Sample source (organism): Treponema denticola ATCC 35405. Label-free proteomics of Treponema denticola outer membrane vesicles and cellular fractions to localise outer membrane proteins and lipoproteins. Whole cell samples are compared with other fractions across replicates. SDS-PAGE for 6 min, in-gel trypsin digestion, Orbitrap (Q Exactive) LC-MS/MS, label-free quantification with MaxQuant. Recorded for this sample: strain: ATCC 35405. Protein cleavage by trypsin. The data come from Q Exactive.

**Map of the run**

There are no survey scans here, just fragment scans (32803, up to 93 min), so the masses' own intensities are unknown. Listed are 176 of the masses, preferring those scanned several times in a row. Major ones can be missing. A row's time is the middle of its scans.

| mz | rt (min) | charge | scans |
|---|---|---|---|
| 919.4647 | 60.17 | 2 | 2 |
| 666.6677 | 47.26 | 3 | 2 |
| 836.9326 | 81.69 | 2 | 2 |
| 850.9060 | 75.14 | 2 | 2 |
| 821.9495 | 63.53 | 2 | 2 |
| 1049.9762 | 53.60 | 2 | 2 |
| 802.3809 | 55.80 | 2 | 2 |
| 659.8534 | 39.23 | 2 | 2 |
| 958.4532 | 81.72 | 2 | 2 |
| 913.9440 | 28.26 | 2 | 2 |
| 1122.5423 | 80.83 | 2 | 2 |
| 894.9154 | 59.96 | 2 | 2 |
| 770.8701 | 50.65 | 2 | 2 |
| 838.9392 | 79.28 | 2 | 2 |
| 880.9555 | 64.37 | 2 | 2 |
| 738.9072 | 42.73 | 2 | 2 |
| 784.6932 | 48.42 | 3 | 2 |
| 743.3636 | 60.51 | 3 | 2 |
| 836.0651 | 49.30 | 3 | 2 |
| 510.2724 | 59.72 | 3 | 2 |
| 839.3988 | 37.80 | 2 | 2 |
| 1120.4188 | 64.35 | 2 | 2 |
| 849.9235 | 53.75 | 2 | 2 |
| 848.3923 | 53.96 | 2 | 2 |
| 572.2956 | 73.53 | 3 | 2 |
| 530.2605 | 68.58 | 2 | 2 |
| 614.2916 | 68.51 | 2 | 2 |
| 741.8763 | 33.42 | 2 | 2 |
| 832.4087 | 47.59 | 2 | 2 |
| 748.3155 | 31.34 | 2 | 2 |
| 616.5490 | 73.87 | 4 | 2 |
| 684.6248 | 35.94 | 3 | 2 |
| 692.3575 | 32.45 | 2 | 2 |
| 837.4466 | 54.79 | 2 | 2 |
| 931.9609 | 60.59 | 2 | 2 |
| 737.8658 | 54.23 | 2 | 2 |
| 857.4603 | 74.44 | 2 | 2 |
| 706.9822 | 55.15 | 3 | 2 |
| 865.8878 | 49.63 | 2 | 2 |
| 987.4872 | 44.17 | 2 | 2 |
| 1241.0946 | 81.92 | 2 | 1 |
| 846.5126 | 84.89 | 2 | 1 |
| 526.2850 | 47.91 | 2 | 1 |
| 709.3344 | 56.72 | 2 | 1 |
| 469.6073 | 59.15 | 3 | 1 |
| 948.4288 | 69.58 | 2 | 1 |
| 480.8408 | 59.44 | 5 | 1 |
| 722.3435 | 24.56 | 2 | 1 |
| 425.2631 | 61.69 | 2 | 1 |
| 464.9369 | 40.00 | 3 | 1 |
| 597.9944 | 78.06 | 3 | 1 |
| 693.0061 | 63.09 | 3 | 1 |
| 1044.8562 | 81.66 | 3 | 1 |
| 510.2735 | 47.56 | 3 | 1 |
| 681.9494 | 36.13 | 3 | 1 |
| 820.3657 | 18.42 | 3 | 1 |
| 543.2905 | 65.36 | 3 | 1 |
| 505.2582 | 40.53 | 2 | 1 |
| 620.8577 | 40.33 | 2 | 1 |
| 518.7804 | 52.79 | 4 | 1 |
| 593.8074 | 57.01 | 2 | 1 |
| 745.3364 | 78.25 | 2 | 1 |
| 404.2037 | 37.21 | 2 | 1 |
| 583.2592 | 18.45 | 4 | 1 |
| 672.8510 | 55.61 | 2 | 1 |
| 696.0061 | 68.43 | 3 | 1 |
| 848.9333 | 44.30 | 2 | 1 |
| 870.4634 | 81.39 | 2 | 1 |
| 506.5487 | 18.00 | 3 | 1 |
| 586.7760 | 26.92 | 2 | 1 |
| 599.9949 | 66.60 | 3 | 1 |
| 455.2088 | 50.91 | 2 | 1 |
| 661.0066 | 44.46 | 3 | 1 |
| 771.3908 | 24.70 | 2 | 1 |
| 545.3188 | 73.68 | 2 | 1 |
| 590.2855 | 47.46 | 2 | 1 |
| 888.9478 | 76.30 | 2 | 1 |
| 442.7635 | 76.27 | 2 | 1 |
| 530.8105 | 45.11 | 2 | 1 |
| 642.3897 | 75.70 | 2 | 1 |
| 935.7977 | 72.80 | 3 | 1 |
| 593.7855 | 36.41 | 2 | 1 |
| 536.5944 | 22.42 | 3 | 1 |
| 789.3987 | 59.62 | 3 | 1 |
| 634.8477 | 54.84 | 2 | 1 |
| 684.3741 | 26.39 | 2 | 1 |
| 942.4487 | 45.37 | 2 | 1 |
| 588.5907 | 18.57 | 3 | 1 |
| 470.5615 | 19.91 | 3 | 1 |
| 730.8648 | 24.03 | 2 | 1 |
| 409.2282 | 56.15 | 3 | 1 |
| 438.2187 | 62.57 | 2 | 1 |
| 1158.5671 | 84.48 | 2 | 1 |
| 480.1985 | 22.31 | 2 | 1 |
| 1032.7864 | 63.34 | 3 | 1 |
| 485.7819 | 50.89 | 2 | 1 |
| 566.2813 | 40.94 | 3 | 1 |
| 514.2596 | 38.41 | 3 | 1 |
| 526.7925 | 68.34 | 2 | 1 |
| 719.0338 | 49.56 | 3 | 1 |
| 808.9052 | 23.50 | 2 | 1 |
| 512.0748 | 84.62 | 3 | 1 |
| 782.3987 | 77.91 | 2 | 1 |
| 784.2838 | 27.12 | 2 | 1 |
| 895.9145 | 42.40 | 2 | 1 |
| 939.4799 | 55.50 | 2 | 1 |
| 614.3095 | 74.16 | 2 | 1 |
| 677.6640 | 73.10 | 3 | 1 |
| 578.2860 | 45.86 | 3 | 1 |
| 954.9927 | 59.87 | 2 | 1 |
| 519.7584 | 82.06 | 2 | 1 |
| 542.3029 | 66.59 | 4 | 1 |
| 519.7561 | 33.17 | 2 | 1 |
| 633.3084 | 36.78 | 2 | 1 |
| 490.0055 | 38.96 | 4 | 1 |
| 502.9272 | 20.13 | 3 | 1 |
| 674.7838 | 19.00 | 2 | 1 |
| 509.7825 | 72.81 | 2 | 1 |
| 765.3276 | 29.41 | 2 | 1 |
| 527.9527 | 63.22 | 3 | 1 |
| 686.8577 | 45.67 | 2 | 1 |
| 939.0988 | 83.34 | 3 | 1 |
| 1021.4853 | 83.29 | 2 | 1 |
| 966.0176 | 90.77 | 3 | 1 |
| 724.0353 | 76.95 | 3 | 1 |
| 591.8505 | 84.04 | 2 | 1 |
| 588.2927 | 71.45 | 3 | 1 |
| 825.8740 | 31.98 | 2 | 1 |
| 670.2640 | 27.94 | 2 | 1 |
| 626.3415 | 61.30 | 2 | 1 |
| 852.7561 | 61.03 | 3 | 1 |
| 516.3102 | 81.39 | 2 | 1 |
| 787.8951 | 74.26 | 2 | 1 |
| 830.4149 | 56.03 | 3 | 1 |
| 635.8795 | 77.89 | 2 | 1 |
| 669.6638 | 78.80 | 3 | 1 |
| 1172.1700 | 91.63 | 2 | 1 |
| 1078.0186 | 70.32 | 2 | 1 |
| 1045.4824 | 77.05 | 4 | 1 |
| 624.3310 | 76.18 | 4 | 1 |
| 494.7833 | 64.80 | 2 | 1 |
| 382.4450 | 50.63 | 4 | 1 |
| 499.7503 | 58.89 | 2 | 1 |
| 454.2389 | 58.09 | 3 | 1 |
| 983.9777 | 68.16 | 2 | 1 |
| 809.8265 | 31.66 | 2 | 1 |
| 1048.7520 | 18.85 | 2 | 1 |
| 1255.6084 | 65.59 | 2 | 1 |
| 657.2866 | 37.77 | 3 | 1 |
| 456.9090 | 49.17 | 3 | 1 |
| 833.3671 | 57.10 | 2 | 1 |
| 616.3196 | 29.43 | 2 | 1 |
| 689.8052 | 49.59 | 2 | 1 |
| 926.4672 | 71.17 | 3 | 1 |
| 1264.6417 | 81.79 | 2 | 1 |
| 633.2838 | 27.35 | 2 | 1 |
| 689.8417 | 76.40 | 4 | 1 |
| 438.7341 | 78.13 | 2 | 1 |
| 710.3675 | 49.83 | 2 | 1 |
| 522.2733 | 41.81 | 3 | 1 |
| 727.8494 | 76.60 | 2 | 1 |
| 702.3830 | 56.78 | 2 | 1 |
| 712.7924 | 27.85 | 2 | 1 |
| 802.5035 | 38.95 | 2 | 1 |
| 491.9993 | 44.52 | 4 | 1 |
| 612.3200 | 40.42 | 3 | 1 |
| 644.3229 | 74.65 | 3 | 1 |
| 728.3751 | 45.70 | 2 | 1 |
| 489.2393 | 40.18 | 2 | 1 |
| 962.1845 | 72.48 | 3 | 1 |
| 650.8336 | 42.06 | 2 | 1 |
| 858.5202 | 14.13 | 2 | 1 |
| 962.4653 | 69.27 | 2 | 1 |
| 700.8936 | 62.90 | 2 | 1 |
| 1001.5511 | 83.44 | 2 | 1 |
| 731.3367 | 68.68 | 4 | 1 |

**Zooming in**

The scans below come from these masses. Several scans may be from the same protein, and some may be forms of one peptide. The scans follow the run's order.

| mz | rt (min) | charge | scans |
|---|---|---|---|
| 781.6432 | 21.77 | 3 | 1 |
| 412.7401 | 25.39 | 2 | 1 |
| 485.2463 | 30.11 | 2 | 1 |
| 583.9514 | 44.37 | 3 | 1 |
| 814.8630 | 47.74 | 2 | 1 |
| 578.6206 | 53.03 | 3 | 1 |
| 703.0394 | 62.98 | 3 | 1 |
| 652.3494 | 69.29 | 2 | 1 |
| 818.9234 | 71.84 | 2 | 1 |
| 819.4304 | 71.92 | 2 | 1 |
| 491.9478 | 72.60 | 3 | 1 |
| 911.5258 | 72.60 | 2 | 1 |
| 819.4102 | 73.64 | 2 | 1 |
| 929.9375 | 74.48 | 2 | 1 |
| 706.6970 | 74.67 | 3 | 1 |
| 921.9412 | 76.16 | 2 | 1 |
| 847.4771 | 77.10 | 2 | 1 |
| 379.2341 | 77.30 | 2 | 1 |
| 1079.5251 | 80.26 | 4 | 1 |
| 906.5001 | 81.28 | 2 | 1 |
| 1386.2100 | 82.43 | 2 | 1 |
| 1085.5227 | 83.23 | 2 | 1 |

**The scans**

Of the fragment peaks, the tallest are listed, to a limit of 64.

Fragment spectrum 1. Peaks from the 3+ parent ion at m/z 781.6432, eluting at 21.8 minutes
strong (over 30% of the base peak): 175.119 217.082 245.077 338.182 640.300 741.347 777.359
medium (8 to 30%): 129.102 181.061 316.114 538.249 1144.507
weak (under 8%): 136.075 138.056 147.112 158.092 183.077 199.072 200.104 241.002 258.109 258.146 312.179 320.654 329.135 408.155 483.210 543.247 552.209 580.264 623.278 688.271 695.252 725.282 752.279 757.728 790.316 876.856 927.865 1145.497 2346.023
Top hit: not identified

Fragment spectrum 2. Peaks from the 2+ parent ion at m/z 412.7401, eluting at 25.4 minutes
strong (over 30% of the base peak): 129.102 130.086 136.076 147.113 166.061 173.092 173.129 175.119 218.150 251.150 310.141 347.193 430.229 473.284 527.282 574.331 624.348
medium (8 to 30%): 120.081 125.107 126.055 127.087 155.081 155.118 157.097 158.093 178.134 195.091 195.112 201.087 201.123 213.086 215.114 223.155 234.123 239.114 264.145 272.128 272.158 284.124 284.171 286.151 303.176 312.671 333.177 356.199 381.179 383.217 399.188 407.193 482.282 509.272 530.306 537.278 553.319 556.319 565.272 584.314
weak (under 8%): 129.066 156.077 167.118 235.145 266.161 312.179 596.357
Top hit: IHTGLAGR - 99%
Fragment annotation: y(1) (175.119) | y(3) (303.176) | y(5) (473.284) | y(6) (574.331) | y(7)^2 (356.199) | b(2) (251.150) | y(1)-NH3 (158.093) | y(2)-NH3 (215.114) | y(3)-NH3 (286.151) | y(6)-H2O (556.319) | y(7)-H2O^2 (347.193) | a(2) (223.155)

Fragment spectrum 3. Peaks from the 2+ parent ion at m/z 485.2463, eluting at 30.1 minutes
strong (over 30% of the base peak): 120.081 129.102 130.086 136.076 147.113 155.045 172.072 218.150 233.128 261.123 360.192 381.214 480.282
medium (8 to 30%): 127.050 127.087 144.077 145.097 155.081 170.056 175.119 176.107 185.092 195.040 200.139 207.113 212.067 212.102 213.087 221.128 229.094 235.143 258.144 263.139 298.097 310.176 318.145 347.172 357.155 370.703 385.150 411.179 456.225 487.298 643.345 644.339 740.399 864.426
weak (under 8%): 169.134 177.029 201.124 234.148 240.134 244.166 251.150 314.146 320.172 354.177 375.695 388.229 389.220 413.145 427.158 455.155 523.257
Top hit: NGGPYVYAK as its M+1 isotope - 99%
Fragment annotation: y(1) (147.113) | y(2) (218.150) | y(3) (381.214) | y(4) (480.282) | y(5) (643.345) | y(6) (740.399) | y(6)^2 (370.703) | b(2) (172.072) | b(3) (229.094) | y(1)-H2O (129.102) | y(1)-NH3 (130.086) | y(2)-H2O (200.139) | y(2)-NH3 (201.124) | b(2)-NH3 (155.045) | b(3)-NH3 (212.067) | a(2) (144.077) | internal-GP-CO (127.087) | internal-GP (155.081) | internal-GGP (212.102) | internal-PY-CO (233.128) | internal-YV-CO (235.143) | internal-PY (261.123) | internal-YV (263.139) | internal-GPY (318.145) | internal-PYV (360.192) | internal-PYVY (523.257) | immonium Y (136.076)

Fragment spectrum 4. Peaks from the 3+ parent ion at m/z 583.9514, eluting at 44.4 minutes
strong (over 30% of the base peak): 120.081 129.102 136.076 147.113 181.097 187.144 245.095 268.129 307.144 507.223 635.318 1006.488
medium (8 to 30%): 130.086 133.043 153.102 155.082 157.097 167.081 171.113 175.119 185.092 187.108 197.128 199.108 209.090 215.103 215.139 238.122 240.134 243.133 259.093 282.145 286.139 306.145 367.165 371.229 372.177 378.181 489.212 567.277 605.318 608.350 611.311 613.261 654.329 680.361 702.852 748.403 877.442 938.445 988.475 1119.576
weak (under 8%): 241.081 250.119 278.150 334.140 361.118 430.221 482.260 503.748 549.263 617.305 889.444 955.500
Top hit: M[Oxidation]PTPSTIEEIKEAC[Carbamidomethyl]K - 99%
Fragment annotation: y(1) (147.113) | y(2) (307.144) | y(3) (378.181) | y(4) (507.223) | y(5) (635.318) | y(6) (748.403) | y(7) (877.442) | y(8) (1006.488) | y(8)^2 (503.748) | y(9) (1119.576) | y(11)^2 (654.329) | y(12)^2 (702.852) | b(2) (245.095) | y(1)-H2O (129.102) | y(1)-NH3 (130.086) | y(4)-H2O (489.212) | y(5)-H2O (617.305) | y(7)-H2O^2 (430.221) | y(8)-H2O (988.475) | b(2)-CH4SO (181.097) | b(3)-CH4SO (282.145) | b(6)-CH4SO (567.277) | b(6)-H2O (613.261) | b(7)-CH4SO (680.361) | b(9)-CH4SO (938.445) | internal-TPS-H2O (268.129) | internal-TPS (286.139) | internal-EAC[Carbamidomethyl] (361.118) | internal-EIK (371.229) | internal-IEE (372.177) | immonium C(cam) (133.043)

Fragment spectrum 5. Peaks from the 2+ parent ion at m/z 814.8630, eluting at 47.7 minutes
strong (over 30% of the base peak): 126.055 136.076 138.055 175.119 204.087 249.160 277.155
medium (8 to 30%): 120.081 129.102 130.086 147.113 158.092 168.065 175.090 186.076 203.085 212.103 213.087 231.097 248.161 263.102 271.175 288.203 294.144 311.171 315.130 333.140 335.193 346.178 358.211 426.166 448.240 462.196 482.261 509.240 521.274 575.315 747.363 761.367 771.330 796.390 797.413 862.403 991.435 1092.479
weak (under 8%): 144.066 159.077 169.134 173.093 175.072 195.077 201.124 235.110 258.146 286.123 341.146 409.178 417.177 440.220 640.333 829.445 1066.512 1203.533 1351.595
Top hit: LYMQTEDGDGTEIR as its M+1 isotope - 80%; alternatively LYMQ[Deamidated]TEDGDGTEIR - 10%
The 1 Da shift has two readings: isotope or deamidation.
Fragment annotation (best match): y(1) (175.119) | y(2) (288.203) | y(5) (575.315) | y(7) (747.363) | y(9) (991.435) | y(10) (1092.479) | b(2) (277.155) | y(1)-NH3 (158.092) | y(2)-NH3 (271.175) | a(2) (249.160) | immonium Y (136.076)

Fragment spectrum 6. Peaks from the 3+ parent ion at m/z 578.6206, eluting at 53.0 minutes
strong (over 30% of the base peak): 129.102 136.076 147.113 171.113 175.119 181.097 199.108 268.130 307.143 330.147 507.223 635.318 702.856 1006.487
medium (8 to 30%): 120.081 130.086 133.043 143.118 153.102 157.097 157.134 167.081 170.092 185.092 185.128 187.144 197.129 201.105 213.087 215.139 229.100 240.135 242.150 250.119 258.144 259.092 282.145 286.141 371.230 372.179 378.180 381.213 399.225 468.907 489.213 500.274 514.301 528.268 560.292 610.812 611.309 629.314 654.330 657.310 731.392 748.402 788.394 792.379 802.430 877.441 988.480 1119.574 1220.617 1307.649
Against scan 4, this peptide measures about 15.99 Da lighter. Recurring here: that scan's y(4), y(5), y(6), y(7), y(8), y(9), y(11)^2 and y(12)^2. Moved by the same mass: that scan's b(2) to 229.100.
Top hit: MPTPSTIEEIKEAC[Carbamidomethyl]K - 99%
Fragment annotation: y(1) (147.113) | y(2) (307.143) | y(3) (378.180) | y(4) (507.223) | y(5) (635.318) | y(6) (748.402) | y(7) (877.441) | y(8) (1006.487) | y(9) (1119.574) | y(9)^2 (560.292) | y(10) (1220.617) | y(10)^2 (610.812) | y(11) (1307.649) | y(11)^2 (654.330) | y(12)^2 (702.856) | y(12)^3 (468.907) | b(2) (229.100) | b(3) (330.147) | y(1)-H2O (129.102) | y(1)-NH3 (130.086) | y(4)-H2O (489.213) | y(8)-H2O (988.480) | a(2) (201.105) | internal-TPS-H2O (268.130) | internal-TPS (286.141) | internal-EIK (371.230) | internal-IEE (372.179) | internal-PSTI (399.225) | internal-EEIK (500.274) | internal-PSTIE (528.268) | internal-PSTIEE (657.310) | immonium C(cam) (133.043) | y(10)^2+i (611.309)

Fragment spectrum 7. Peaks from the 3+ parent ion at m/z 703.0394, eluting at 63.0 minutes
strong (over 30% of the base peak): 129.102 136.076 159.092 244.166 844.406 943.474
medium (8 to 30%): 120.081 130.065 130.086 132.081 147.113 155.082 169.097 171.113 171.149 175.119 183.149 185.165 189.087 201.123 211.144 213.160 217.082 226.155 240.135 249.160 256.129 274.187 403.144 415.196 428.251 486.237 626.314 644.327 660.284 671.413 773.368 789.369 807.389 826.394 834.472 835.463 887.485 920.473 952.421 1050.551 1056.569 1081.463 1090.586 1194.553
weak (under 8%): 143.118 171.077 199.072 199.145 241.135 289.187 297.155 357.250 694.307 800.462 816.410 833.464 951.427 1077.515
Top hit: KTDEEGLAVLYSEGEKLPK as its M+1 isotope - 99%
Fragment annotation: y(1) (147.113) | y(2) (244.166) | y(3) (357.250) | y(6) (671.413) | y(8) (887.485) | y(9) (1050.551) | b(6) (660.284) | b(7) (773.368) | b(8) (844.406) | b(9) (943.474) | y(1)-H2O (129.102) | y(1)-NH3 (130.086) | y(2)-H2O (226.155) | b(8)-H2O (826.394) | a(8) (816.410) | internal-SEGE (403.144) | internal-GEKL (428.251) | immonium Y (136.076)

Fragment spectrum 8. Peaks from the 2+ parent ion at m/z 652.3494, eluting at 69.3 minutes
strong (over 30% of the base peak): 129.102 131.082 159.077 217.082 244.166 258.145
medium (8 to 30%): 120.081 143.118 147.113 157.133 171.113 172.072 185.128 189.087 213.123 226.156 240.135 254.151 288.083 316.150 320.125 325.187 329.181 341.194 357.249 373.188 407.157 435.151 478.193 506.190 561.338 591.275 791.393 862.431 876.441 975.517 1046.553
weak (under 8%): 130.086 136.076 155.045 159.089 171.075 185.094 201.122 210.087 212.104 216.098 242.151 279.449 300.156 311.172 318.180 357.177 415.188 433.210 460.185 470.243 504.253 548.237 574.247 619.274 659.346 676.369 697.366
Top hit: SAVALADDGFLPK - 99%
Fragment annotation: y(1) (147.113) | y(2) (244.166) | y(3) (357.249) | y(5) (561.338) | y(6) (676.369) | y(7) (791.393) | y(8) (862.431) | y(9) (975.517) | y(10) (1046.553) | b(2) (159.077) | b(3) (258.145) | b(4) (329.181) | y(1)-H2O (129.102) | y(1)-NH3 (130.086) | y(2)-H2O (226.156) | y(6)-NH3 (659.346) | b(3)-H2O (240.135) | b(4)-H2O (311.172) | a(2) (131.082) | internal-AV-CO (143.118) | internal-AL-CO (157.133) | internal-AV (171.113) | internal-AL (185.128) | internal-AVA (242.151) | internal-DDG (288.083) | internal-LAD (300.156) | internal-GFL (318.180) | internal-DGF (320.125) | internal-DGFL (433.210) | internal-DDGF (435.151) | immonium F (120.081)

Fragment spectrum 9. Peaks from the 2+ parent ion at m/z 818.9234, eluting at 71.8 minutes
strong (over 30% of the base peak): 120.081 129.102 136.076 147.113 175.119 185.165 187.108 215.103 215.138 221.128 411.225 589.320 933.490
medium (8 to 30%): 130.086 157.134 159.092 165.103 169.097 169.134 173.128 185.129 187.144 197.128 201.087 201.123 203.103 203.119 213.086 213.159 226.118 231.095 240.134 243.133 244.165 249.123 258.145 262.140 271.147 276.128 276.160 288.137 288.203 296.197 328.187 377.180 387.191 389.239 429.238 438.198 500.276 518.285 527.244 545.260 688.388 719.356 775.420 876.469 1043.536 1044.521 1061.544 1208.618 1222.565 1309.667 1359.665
Top hit: DVITFQGTSVAEIEK - 99%
Fragment annotation: y(1) (147.113) | y(3) (389.239) | y(4) (518.285) | y(5) (589.320) | y(6) (688.388) | y(7) (775.420) | y(8) (876.469) | y(9) (933.490) | y(10) (1061.544) | y(11) (1208.618) | y(12) (1309.667) | b(2) (215.103) | b(3) (328.187) | b(4) (429.238) | y(1)-H2O (129.102) | y(1)-NH3 (130.086) | y(2)-H2O (258.145) | y(4)-H2O (500.276) | y(10)-H2O (1043.536) | y(10)-NH3 (1044.521) | b(4)-H2O (411.225) | a(2) (187.108) | internal-VI-CO (185.165) | internal-IT-CO (187.144) | internal-IT-H2O (197.128) | internal-AE (201.087) | internal-VI (213.159) | internal-IT (215.138) | internal-TF-CO (221.128) | internal-EI (243.133) | internal-TF (249.123) | internal-TFQ (377.180) | internal-SVAE (387.191) | immonium F (120.081)

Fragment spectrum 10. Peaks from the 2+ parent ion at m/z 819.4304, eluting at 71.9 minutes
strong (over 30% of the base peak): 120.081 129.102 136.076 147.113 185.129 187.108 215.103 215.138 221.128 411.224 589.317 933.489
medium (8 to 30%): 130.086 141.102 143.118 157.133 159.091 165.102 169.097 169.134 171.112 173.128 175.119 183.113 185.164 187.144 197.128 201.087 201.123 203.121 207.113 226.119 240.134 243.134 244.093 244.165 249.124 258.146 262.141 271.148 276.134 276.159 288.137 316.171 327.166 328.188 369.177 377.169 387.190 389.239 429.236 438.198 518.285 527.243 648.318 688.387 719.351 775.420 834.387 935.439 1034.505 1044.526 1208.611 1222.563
Top hit: DVITFQGTSVAEIEK as its M+1 isotope - 99%
Fragment annotation: y(1) (147.113) | y(2) (276.159) | y(3) (389.239) | y(4) (518.285) | y(5) (589.317) | y(6) (688.387) | y(7) (775.420) | y(9) (933.489) | y(11) (1208.611) | b(2) (215.103) | b(3) (328.188) | b(4) (429.236) | y(1)-H2O (129.102) | y(1)-NH3 (130.086) | y(2)-H2O (258.146) | y(10)-NH3 (1044.526) | b(4)-H2O (411.224) | a(2) (187.108) | internal-VA-CO (143.118) | internal-VA (171.112) | internal-IT-CO (187.144) | internal-IT-H2O (197.128) | internal-AE (201.087) | internal-IT (215.138) | internal-TF-CO (221.128) | internal-EI (243.134) | internal-TF (249.124) | internal-FQ (276.134) | internal-SVAE (387.190) | immonium F (120.081)

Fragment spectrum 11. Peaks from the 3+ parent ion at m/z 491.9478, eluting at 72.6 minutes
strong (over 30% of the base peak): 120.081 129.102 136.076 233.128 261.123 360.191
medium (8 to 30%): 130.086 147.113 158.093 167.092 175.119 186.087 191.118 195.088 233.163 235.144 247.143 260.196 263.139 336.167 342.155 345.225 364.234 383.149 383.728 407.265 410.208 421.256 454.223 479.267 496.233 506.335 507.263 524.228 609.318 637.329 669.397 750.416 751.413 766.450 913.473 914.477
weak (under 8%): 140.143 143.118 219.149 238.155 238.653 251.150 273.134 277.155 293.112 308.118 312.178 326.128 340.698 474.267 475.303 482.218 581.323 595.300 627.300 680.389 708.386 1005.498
Top hit: IIHGMGVPYVFIK - 99%
Fragment annotation: y(1) (147.113) | y(2) (260.196) | y(3) (407.265) | y(4) (506.335) | y(5) (669.397) | y(6) (766.450) | y(6)^2 (383.728) | b(3) (364.234) | b(4) (421.256) | b(6) (609.318) | b(7) (708.386) | y(1)-H2O (129.102) | y(1)-NH3 (130.086) | a(6) (581.323) | a(7) (680.389) | internal-HGM (326.128) | internal-VPY (360.191) | internal-HGMG (383.149) | internal-YVF (410.208) | internal-PYVF (507.263) | immonium F (120.081) | immonium Y (136.076)
Likely interfering peptide: AFFGHYLYEVAR (3+, m/z 491.58): y(1) (175.119) | y(3) (345.225) | y(4) (474.267) | y(5) (637.329) | y(6) (750.416) | y(7) (913.473)

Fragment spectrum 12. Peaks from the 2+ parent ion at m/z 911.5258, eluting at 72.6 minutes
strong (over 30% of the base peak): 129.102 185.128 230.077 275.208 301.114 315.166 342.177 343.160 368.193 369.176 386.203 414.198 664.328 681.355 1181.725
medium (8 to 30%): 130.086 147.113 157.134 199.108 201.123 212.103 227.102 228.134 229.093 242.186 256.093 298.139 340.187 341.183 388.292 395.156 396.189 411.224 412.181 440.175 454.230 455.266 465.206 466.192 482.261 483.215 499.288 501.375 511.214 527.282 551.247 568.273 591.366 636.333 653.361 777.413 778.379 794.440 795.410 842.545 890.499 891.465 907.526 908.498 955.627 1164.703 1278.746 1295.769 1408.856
Top hit: GGDLALNPELNNLIIKK - 99%
Fragment annotation: y(1) (147.113) | y(2) (275.208) | y(3) (388.292) | y(4) (501.375) | y(7) (842.545) | y(8) (955.627) | y(10) (1181.725) | y(10)^2 (591.366) | y(11) (1295.769) | y(12) (1408.856) | b(3) (230.077) | b(4) (343.160) | b(5) (414.198) | b(6) (527.282) | y(1)-H2O (129.102) | y(1)-NH3 (130.086) | y(10)-NH3 (1164.703) | y(11)-NH3 (1278.746) | b(5)-H2O (396.189) | a(4) (315.166) | a(5) (386.203) | a(6) (499.288) | internal-PEL (340.187) | internal-LNN (342.177) | internal-LNPE (454.230) | internal-PELNN (568.273) | internal-PELNNL (681.355)

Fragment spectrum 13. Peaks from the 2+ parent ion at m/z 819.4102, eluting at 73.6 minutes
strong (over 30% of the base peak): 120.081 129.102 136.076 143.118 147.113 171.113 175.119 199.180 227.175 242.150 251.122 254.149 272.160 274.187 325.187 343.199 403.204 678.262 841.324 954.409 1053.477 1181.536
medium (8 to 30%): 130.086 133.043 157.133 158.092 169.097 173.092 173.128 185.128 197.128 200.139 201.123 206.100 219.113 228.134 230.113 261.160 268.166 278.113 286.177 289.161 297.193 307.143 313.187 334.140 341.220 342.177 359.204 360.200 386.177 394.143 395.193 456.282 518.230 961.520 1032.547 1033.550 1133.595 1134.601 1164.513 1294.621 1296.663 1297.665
Top hit: GLTALQVLYC[Carbamidomethyl]DNNR as its M+1 isotope - 99%
Fragment annotation: y(1) (175.119) | y(2) (289.161) | y(3) (403.204) | y(4) (518.230) | y(5) (678.262) | y(6) (841.324) | y(7) (954.409) | y(8) (1053.477) | y(9) (1181.536) | y(10) (1294.621) | b(2) (171.113) | b(3) (272.160) | b(4) (343.199) | b(5) (456.282) | y(1)-NH3 (158.092) | y(3)-NH3 (386.177) | y(9)-NH3 (1164.513) | b(3)-H2O (254.149) | b(4)-H2O (325.187) | a(2) (143.118) | internal-AL-CO (157.133) | internal-TA (173.092) | internal-AL (185.128) | internal-QV-CO (200.139) | internal-QV (228.134) | internal-LQ (242.150) | internal-LTA-H2O (268.166) | internal-LTA (286.177) | internal-ALQ (313.187) | internal-LQV (341.220) | immonium C(cam) (133.043) | immonium Y (136.076)

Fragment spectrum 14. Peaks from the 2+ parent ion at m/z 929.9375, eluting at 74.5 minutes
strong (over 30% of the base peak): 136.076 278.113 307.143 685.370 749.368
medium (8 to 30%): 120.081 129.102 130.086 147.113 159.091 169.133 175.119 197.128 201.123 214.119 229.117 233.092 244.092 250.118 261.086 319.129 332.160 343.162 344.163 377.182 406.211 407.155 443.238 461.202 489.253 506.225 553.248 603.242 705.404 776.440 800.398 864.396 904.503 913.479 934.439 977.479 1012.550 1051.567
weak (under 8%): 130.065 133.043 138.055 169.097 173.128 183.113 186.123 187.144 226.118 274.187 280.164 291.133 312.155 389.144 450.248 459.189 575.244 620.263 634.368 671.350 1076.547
Top hit: YNVENYVLDPVM[Oxidation]VC[Carbamidomethyl]K - 99%
Fragment annotation: y(1) (147.113) | y(2) (307.143) | y(3) (406.211) | y(4) (553.248) | y(6) (749.368) | y(7) (864.396) | y(8) (977.479) | y(9) (1076.547) | b(2) (278.113) | b(3) (377.182) | b(4) (506.225) | b(5) (620.263) | y(1)-H2O (129.102) | y(1)-NH3 (130.086) | y(6)-CH4SO (685.370) | y(7)-CH4SO (800.398) | y(8)-CH4SO (913.479) | y(9)-CH4SO (1012.550) | b(2)-NH3 (261.086) | b(5)-NH3 (603.242) | a(2) (250.118) | internal-PV-CO (169.133) | internal-NV-CO (186.123) | internal-PV (197.128) | internal-VE-CO (201.123) | internal-NV (214.119) | internal-VE (229.117) | internal-EN (244.092) | internal-DPV (312.155) | internal-NVE (343.162) | internal-PVM[Oxidation] (344.163) | internal-ENY-H2O (389.144) | internal-ENY (407.155) | internal-DPVM[Oxidation] (459.189) | immonium C(cam) (133.043) | immonium Y (136.076)

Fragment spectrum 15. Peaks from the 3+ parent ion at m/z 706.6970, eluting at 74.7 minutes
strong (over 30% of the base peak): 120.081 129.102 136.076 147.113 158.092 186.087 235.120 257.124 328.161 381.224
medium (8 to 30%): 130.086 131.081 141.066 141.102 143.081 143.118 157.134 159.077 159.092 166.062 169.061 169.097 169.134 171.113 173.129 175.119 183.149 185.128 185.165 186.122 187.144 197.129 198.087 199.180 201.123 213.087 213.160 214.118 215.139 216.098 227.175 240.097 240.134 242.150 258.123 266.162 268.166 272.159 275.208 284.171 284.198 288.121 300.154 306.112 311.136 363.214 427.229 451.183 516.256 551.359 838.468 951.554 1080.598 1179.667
Top hit: TGM[Oxidation]LATNYAVELSAEYLKK - 99%
Fragment annotation: y(1) (147.113) | y(2) (275.208) | y(4) (551.359) | y(7) (838.468) | y(8) (951.554) | y(9) (1080.598) | y(10) (1179.667) | b(2) (159.077) | b(3) (306.112) | y(1)-H2O (129.102) | y(1)-NH3 (130.086) | b(2)-H2O (141.066) | a(2) (131.081) | internal-LSA (272.159) | internal-SAE (288.121) | internal-AVE (300.154) | internal-SAEY (451.183) | immonium Y (136.076)

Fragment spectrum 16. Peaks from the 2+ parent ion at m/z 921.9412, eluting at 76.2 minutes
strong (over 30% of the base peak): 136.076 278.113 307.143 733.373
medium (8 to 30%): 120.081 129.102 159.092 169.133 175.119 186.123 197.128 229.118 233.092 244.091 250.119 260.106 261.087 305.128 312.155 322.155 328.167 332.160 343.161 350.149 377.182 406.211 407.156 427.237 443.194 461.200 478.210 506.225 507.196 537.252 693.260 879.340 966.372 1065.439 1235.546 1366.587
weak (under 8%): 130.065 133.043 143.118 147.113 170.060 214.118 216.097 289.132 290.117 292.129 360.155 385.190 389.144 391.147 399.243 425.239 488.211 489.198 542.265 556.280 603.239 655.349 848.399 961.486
Against scan 14, the neutral mass is about 15.99 Da lighter. Shared peaks include that scan's b(2), b(3), b(4), y(1), y(2) and y(3). Shifted by that mass: scan 14's y(4) to 537.252, y(6) to 733.373, y(7) to 848.399, y(8) to 961.486.
Top hit: YNVENYVLDPVMVC[Carbamidomethyl]K - 99%
Fragment annotation: y(1) (147.113) | y(2) (307.143) | y(3) (406.211) | y(4) (537.252) | y(6) (733.373) | y(7) (848.399) | y(8) (961.486) | b(2) (278.113) | b(3) (377.182) | b(4) (506.225) | y(1)-H2O (129.102) | y(2)-H2O (289.132) | y(2)-NH3 (290.117) | b(2)-H2O (260.106) | b(2)-NH3 (261.087) | b(3)-NH3 (360.155) | b(4)-H2O (488.211) | b(4)-NH3 (489.198) | b(5)-NH3 (603.239) | a(2) (250.119) | internal-PV-CO (169.133) | internal-NV-CO (186.123) | internal-PV (197.128) | internal-NV (214.118) | internal-EN-CO (216.097) | internal-VE (229.118) | internal-EN (244.091) | internal-DPV (312.155) | internal-PVM (328.167) | internal-NVE (343.161) | internal-ENY-H2O (389.144) | internal-MVC[Carbamidomethyl] (391.147) | internal-ENY (407.156) | internal-VLDP (425.239) | internal-PVMV (427.237) | internal-DPVM (443.194) | immonium C(cam) (133.043) | immonium Y (136.076)

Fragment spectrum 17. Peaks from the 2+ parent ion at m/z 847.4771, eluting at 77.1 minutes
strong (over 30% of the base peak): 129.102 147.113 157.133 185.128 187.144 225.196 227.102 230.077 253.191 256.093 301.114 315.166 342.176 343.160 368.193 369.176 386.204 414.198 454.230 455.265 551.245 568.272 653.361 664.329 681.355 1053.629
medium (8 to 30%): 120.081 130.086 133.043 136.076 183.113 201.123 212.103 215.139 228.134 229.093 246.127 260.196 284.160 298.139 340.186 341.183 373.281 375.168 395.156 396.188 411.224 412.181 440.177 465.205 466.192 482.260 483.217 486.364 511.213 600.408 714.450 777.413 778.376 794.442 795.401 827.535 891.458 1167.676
Compared with scan 12, this peptide measures about 128.10 Da lighter. Recurring here: scan 12's b(3), b(4), b(5) and y(1). Shifted by that mass: that scan's y(3) to 260.196 (y(2) here), y(4) to 373.281 (y(3) here), y(7) to 714.450 (y(6) here), y(8) to 827.535 (y(7) here), y(10) to 1053.629 (y(9) here).
Top hit: GGDLALNPELNNLIIK - 99%
Fragment annotation: y(1) (147.113) | y(2) (260.196) | y(3) (373.281) | y(4) (486.364) | y(5) (600.408) | y(6) (714.450) | y(7) (827.535) | y(9) (1053.629) | y(10) (1167.676) | b(3) (230.077) | b(4) (343.160) | b(5) (414.198) | y(1)-H2O (129.102) | y(1)-NH3 (130.086) | b(5)-H2O (396.188) | a(4) (315.166) | a(5) (386.204) | internal-PEL (340.186) | internal-LNN (342.176) | internal-LNPE (454.230) | internal-PELNN (568.272) | internal-PELNNL (681.355)

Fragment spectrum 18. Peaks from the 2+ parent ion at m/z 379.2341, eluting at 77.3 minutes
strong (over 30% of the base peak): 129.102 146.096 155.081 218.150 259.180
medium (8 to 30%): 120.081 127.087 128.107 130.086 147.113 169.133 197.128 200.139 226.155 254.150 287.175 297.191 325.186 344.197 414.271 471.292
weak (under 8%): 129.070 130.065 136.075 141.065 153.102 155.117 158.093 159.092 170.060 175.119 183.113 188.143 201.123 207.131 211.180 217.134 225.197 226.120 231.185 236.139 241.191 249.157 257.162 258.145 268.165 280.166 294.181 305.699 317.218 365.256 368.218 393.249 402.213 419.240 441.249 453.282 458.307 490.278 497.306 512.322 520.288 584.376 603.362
Top hit: [Delta:H(2)C(2)]-FLGPVAK - 90%
Fragment annotation: y(1) (147.113) | y(2) (218.150) | y(3) (317.218) | y(4) (414.271) | y(5) (471.292) | y(6) (584.376) | b(2) (287.175) | b(3) (344.197) | b(4) (441.249) | y(1)-H2O (129.102) | y(1)-NH3 (130.086) | y(2)-H2O (200.139) | y(2)-NH3 (201.123) | a(1) (146.096) | a(2) (259.180) | internal-GP-CO (127.087) | internal-GP (155.081) | internal-PV-CO (169.133) | internal-PV (197.128) | internal-GPV (254.150) | internal-LGP (268.165) | internal-GPVA (325.186) | immonium F (120.081)

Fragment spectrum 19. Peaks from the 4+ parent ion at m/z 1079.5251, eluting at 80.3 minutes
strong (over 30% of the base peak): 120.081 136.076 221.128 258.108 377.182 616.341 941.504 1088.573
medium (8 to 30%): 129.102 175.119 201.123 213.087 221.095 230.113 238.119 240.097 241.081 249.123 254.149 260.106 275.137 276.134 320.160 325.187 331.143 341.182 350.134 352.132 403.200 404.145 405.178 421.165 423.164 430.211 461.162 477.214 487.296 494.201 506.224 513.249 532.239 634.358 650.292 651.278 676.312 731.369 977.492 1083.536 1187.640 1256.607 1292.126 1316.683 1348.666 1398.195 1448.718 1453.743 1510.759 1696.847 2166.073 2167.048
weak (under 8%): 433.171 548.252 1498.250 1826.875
Top hit: TFQEYGVYGMAAVTVIATMNPDKEWGHEVFPLDEQAIR as its M+2 isotope - 99%
Fragment annotation: y(1) (175.119) | y(4) (487.296) | y(5) (616.341) | y(6) (731.369) | y(8) (941.504) | y(9) (1088.573) | y(10) (1187.640) | y(11) (1316.683) | y(12) (1453.743) | y(13) (1510.759) | y(14) (1696.847) | y(16)^2 (977.492) | y(18) (2166.073) | y(18)^2 (1083.536) | y(21)^2 (1256.607) | y(22)^2 (1292.126) | y(23)^2 (1348.666) | y(24)^2 (1398.195) | y(25)^2 (1448.718) | y(26)^2 (1498.250) | b(2) (249.123) | b(3) (377.182) | b(4) (506.224) | b(5)-H2O (651.278) | a(2) (221.128) | internal-VT (201.123) | internal-PD (213.087) | internal-QE-CO (230.113) | internal-QE-H2O (240.097) | internal-QE (258.108) | internal-GMA (260.106) | internal-FQ (276.134) | internal-YGV (320.160) | internal-GMAA (331.143) | internal-PDK (341.182) | internal-EYG (350.134) | internal-YGM (352.132) | internal-FQE (405.178) | internal-HEVF (513.249) | immonium F (120.081) | immonium Y (136.076)

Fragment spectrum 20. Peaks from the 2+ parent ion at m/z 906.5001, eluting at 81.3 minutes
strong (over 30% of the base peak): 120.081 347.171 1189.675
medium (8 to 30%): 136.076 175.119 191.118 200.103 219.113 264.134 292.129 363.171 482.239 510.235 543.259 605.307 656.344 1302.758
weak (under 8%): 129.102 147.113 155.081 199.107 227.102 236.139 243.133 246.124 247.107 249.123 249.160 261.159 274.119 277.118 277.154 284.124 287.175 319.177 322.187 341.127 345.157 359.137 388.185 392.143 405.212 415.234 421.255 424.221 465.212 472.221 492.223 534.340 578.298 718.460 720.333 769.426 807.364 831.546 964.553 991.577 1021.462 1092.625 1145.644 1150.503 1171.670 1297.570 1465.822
Top hit: FAQYIPTC[Carbamidomethyl]LAILVFR - 99%
Fragment annotation: y(1) (175.119) | y(2) (322.187) | y(3) (421.255) | y(4) (534.340) | y(6) (718.460) | y(7) (831.546) | y(8) (991.577) | y(9) (1092.625) | y(10) (1189.675) | y(11) (1302.758) | y(12) (1465.822) | b(2) (219.113) | b(3) (347.171) | b(4) (510.235) | y(10)-H2O (1171.670) | b(4)-H2O (492.223) | b(5)-H2O (605.307) | a(2) (191.118) | a(3) (319.177) | a(4) (482.239) | internal-PT (199.107) | internal-AQ (200.103) | internal-C[Carbamidomethyl]L-CO (246.124) | internal-YI-CO (249.160) | internal-QY-CO (264.134) | internal-C[Carbamidomethyl]L (274.119) | internal-YI (277.154) | internal-QY (292.129) | internal-PTC[Carbamidomethyl]-H2O (341.127) | internal-C[Carbamidomethyl]LA (345.157) | internal-PTC[Carbamidomethyl] (359.137) | internal-QYI (405.212) | internal-IPTC[Carbamidomethyl] (472.221) | internal-PTC[Carbamidomethyl]LA (543.259) | internal-PTC[Carbamidomethyl]LAI (656.344) | immonium F (120.081) | immonium Y (136.076)

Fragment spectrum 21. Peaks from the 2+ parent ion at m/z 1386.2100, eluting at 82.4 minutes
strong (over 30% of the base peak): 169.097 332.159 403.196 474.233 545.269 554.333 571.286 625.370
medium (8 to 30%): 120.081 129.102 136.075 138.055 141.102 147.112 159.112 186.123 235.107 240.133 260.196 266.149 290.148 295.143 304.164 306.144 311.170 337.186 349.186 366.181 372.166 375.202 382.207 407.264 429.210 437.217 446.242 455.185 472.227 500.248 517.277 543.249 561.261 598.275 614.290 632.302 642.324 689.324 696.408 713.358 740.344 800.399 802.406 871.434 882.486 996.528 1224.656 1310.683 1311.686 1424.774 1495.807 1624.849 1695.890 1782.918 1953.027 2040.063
Top hit: SVPAYAAASGLSAEALSN[Deamidated]INWAAFFIK as its M+1 isotope - 85%
Fragment annotation: y(1) (147.112) | y(2) (260.196) | y(3) (407.264) | y(4) (554.333) | y(5) (625.370) | y(6) (696.408) | y(7) (882.486) | y(8) (996.528) | y(10) (1224.656) | y(11) (1311.686) | y(12) (1424.774) | y(13) (1495.807) | y(14) (1624.849) | y(15) (1695.890) | y(16) (1782.918) | y(18) (1953.027) | y(19) (2040.063) | y(1)-H2O (129.102) | b(2)-H2O (169.097) | b(3)-H2O (266.149) | b(4)-H2O (337.186) | b(5)-H2O (500.248) | b(6)-H2O (571.286) | b(7)-H2O (642.324) | b(8)-H2O (713.358) | b(9)-H2O (800.399) | a(2) (159.112) | internal-AY (235.107) | internal-AYA (306.144) | internal-AFF (366.181) | internal-NWA (372.166) | immonium F (120.081) | immonium Y (136.075)

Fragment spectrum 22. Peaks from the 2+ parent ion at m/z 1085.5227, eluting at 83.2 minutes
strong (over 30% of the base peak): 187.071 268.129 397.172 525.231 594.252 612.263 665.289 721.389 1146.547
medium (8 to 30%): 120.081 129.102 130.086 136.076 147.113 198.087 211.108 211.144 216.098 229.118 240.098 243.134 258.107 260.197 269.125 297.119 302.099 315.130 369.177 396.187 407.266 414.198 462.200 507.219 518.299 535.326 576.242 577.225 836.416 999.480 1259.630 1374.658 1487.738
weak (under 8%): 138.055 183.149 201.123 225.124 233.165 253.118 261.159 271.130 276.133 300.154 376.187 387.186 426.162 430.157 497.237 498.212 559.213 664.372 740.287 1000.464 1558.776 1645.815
Top hit: LN[Ammonia-loss]GEQSAIDIFYDGEQFLK - 70%
Fragment annotation: y(1) (147.113) | y(2) (260.197) | y(3) (407.266) | y(4) (535.326) | y(5) (664.372) | y(6) (721.389) | y(7) (836.416) | y(8) (999.480) | y(9) (1146.547) | y(10) (1259.630) | y(11) (1374.658) | y(12) (1487.738) | y(13) (1558.776) | y(14) (1645.815) | b(2) (211.108) | b(3) (268.129) | b(4) (397.172) | b(5) (525.231) | b(6) (612.263) | y(1)-H2O (129.102) | y(1)-NH3 (130.086) | y(4)-NH3 (518.299) | b(5)-H2O (507.219) | b(6)-H2O (594.252) | b(7)-H2O (665.289) | a(4) (369.177) | a(5) (497.237) | internal-GE (187.071) | internal-QS-H2O (198.087) | internal-ID-CO (201.123) | internal-QS (216.098) | internal-ID (229.118) | internal-IF-CO (233.165) | internal-EQ-H2O (240.098) | internal-EQ (258.107) | internal-IF (261.159) | internal-QF (276.133) | internal-GEQ-H2O (297.119) | internal-AID (300.154) | internal-DGE (302.099) | internal-GEQ (315.130) | internal-DIF (376.187) | internal-SAID (387.186) | internal-DGEQ (430.157) | internal-GEQF (462.200) | immonium F (120.081) | immonium Y (136.076)

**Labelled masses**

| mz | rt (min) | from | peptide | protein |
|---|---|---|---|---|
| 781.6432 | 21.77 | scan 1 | not assigned | - |
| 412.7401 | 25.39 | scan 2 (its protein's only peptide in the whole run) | IHTGLAGR | LPS-assembly protein LptD (Q73NY9) (rests on one peptide) |
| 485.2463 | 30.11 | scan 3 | NGGPYVYAK as its M+1 isotope | Arginine/agmatine antiporter (Q73QJ8) |
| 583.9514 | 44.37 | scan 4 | M[Oxidation]PTPSTIEEIKEAC[Carbamidomethyl]K | thiD |
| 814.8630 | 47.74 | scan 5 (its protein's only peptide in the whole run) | LYMQTEDGDGTEIR as its M+1 isotope (uncertain) | Internalin-related protein (Q73L62) (rests on one peptide) |
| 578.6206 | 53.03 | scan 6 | MPTPSTIEEIKEAC[Carbamidomethyl]K | thiD |
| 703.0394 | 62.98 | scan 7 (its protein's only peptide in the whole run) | KTDEEGLAVLYSEGEKLPK as its M+1 isotope | Internalin-related protein (Q73L62) (rests on one peptide) |
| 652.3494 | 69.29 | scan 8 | SAVALADDGFLPK | Arginine/agmatine antiporter (Q73QJ8) |
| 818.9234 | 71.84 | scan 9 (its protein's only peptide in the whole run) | DVITFQGTSVAEIEK | HicB family protein (Q73KK4) (rests on one peptide) |
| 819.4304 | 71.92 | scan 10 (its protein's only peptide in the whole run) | DVITFQGTSVAEIEK as its M+1 isotope | HicB family protein (Q73KK4) (rests on one peptide) |
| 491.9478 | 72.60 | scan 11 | IIHGMGVPYVFIK | thiD |
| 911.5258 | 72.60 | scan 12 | GGDLALNPELNNLIIKK | thiD |
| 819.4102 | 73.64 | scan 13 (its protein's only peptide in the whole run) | GLTALQVLYC[Carbamidomethyl]DNNR as its M+1 isotope | Internalin-related protein (Q73L62) (rests on one peptide) |
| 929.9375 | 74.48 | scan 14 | YNVENYVLDPVM[Oxidation]VC[Carbamidomethyl]K | thiD |
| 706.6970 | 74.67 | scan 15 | TGM[Oxidation]LATNYAVELSAEYLKK | thiD |
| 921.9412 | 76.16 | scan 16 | YNVENYVLDPVMVC[Carbamidomethyl]K | thiD |
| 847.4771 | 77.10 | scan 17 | GGDLALNPELNNLIIK | thiD |
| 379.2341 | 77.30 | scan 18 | [Delta:H(2)C(2)]-FLGPVAK | Arginine/agmatine antiporter (Q73QJ8) |
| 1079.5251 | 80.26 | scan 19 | TFQEYGVYGMAAVTVIATMNPDKEWGHEVFPLDEQAIR as its M+2 isotope | thiD |
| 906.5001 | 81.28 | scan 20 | FAQYIPTC[Carbamidomethyl]LAILVFR | Arginine/agmatine antiporter (Q73QJ8) |
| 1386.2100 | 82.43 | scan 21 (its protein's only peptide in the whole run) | SVPAYAAASGLSAEALSN[Deamidated]INWAAFFIK as its M+1 isotope | Formate/nitrite transporter (Q73P01) (rests on one peptide) |
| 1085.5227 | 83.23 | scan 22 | LN[Ammonia-loss]GEQSAIDIFYDGEQFLK (uncertain) | thiD, if the peptide is right |

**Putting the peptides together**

- Scans 3, 8, 18 and 20: 4 peptides of Arginine/agmatine antiporter (TDE_0445, Q73QJ8). These scans cover residues 68-76, 265-271, 296-308 and 351-365 of its 426 residues.
- Scans 4, 6, 11, 12, 14, 15, 16, 17 and 19: 7 peptides of pyridoxal kinase (thiD, Q73PV3). These scans cover residues 24-61, 78-128 and 149-176 of its 269 residues. Scan 22 may belong here too.
- Scans 5, 7 and 13: 3 peptides of Internalin-related protein (TDE_2003, Q73L62). These scans cover residues 291-304, 363-381 and 407-420 of its 424 residues.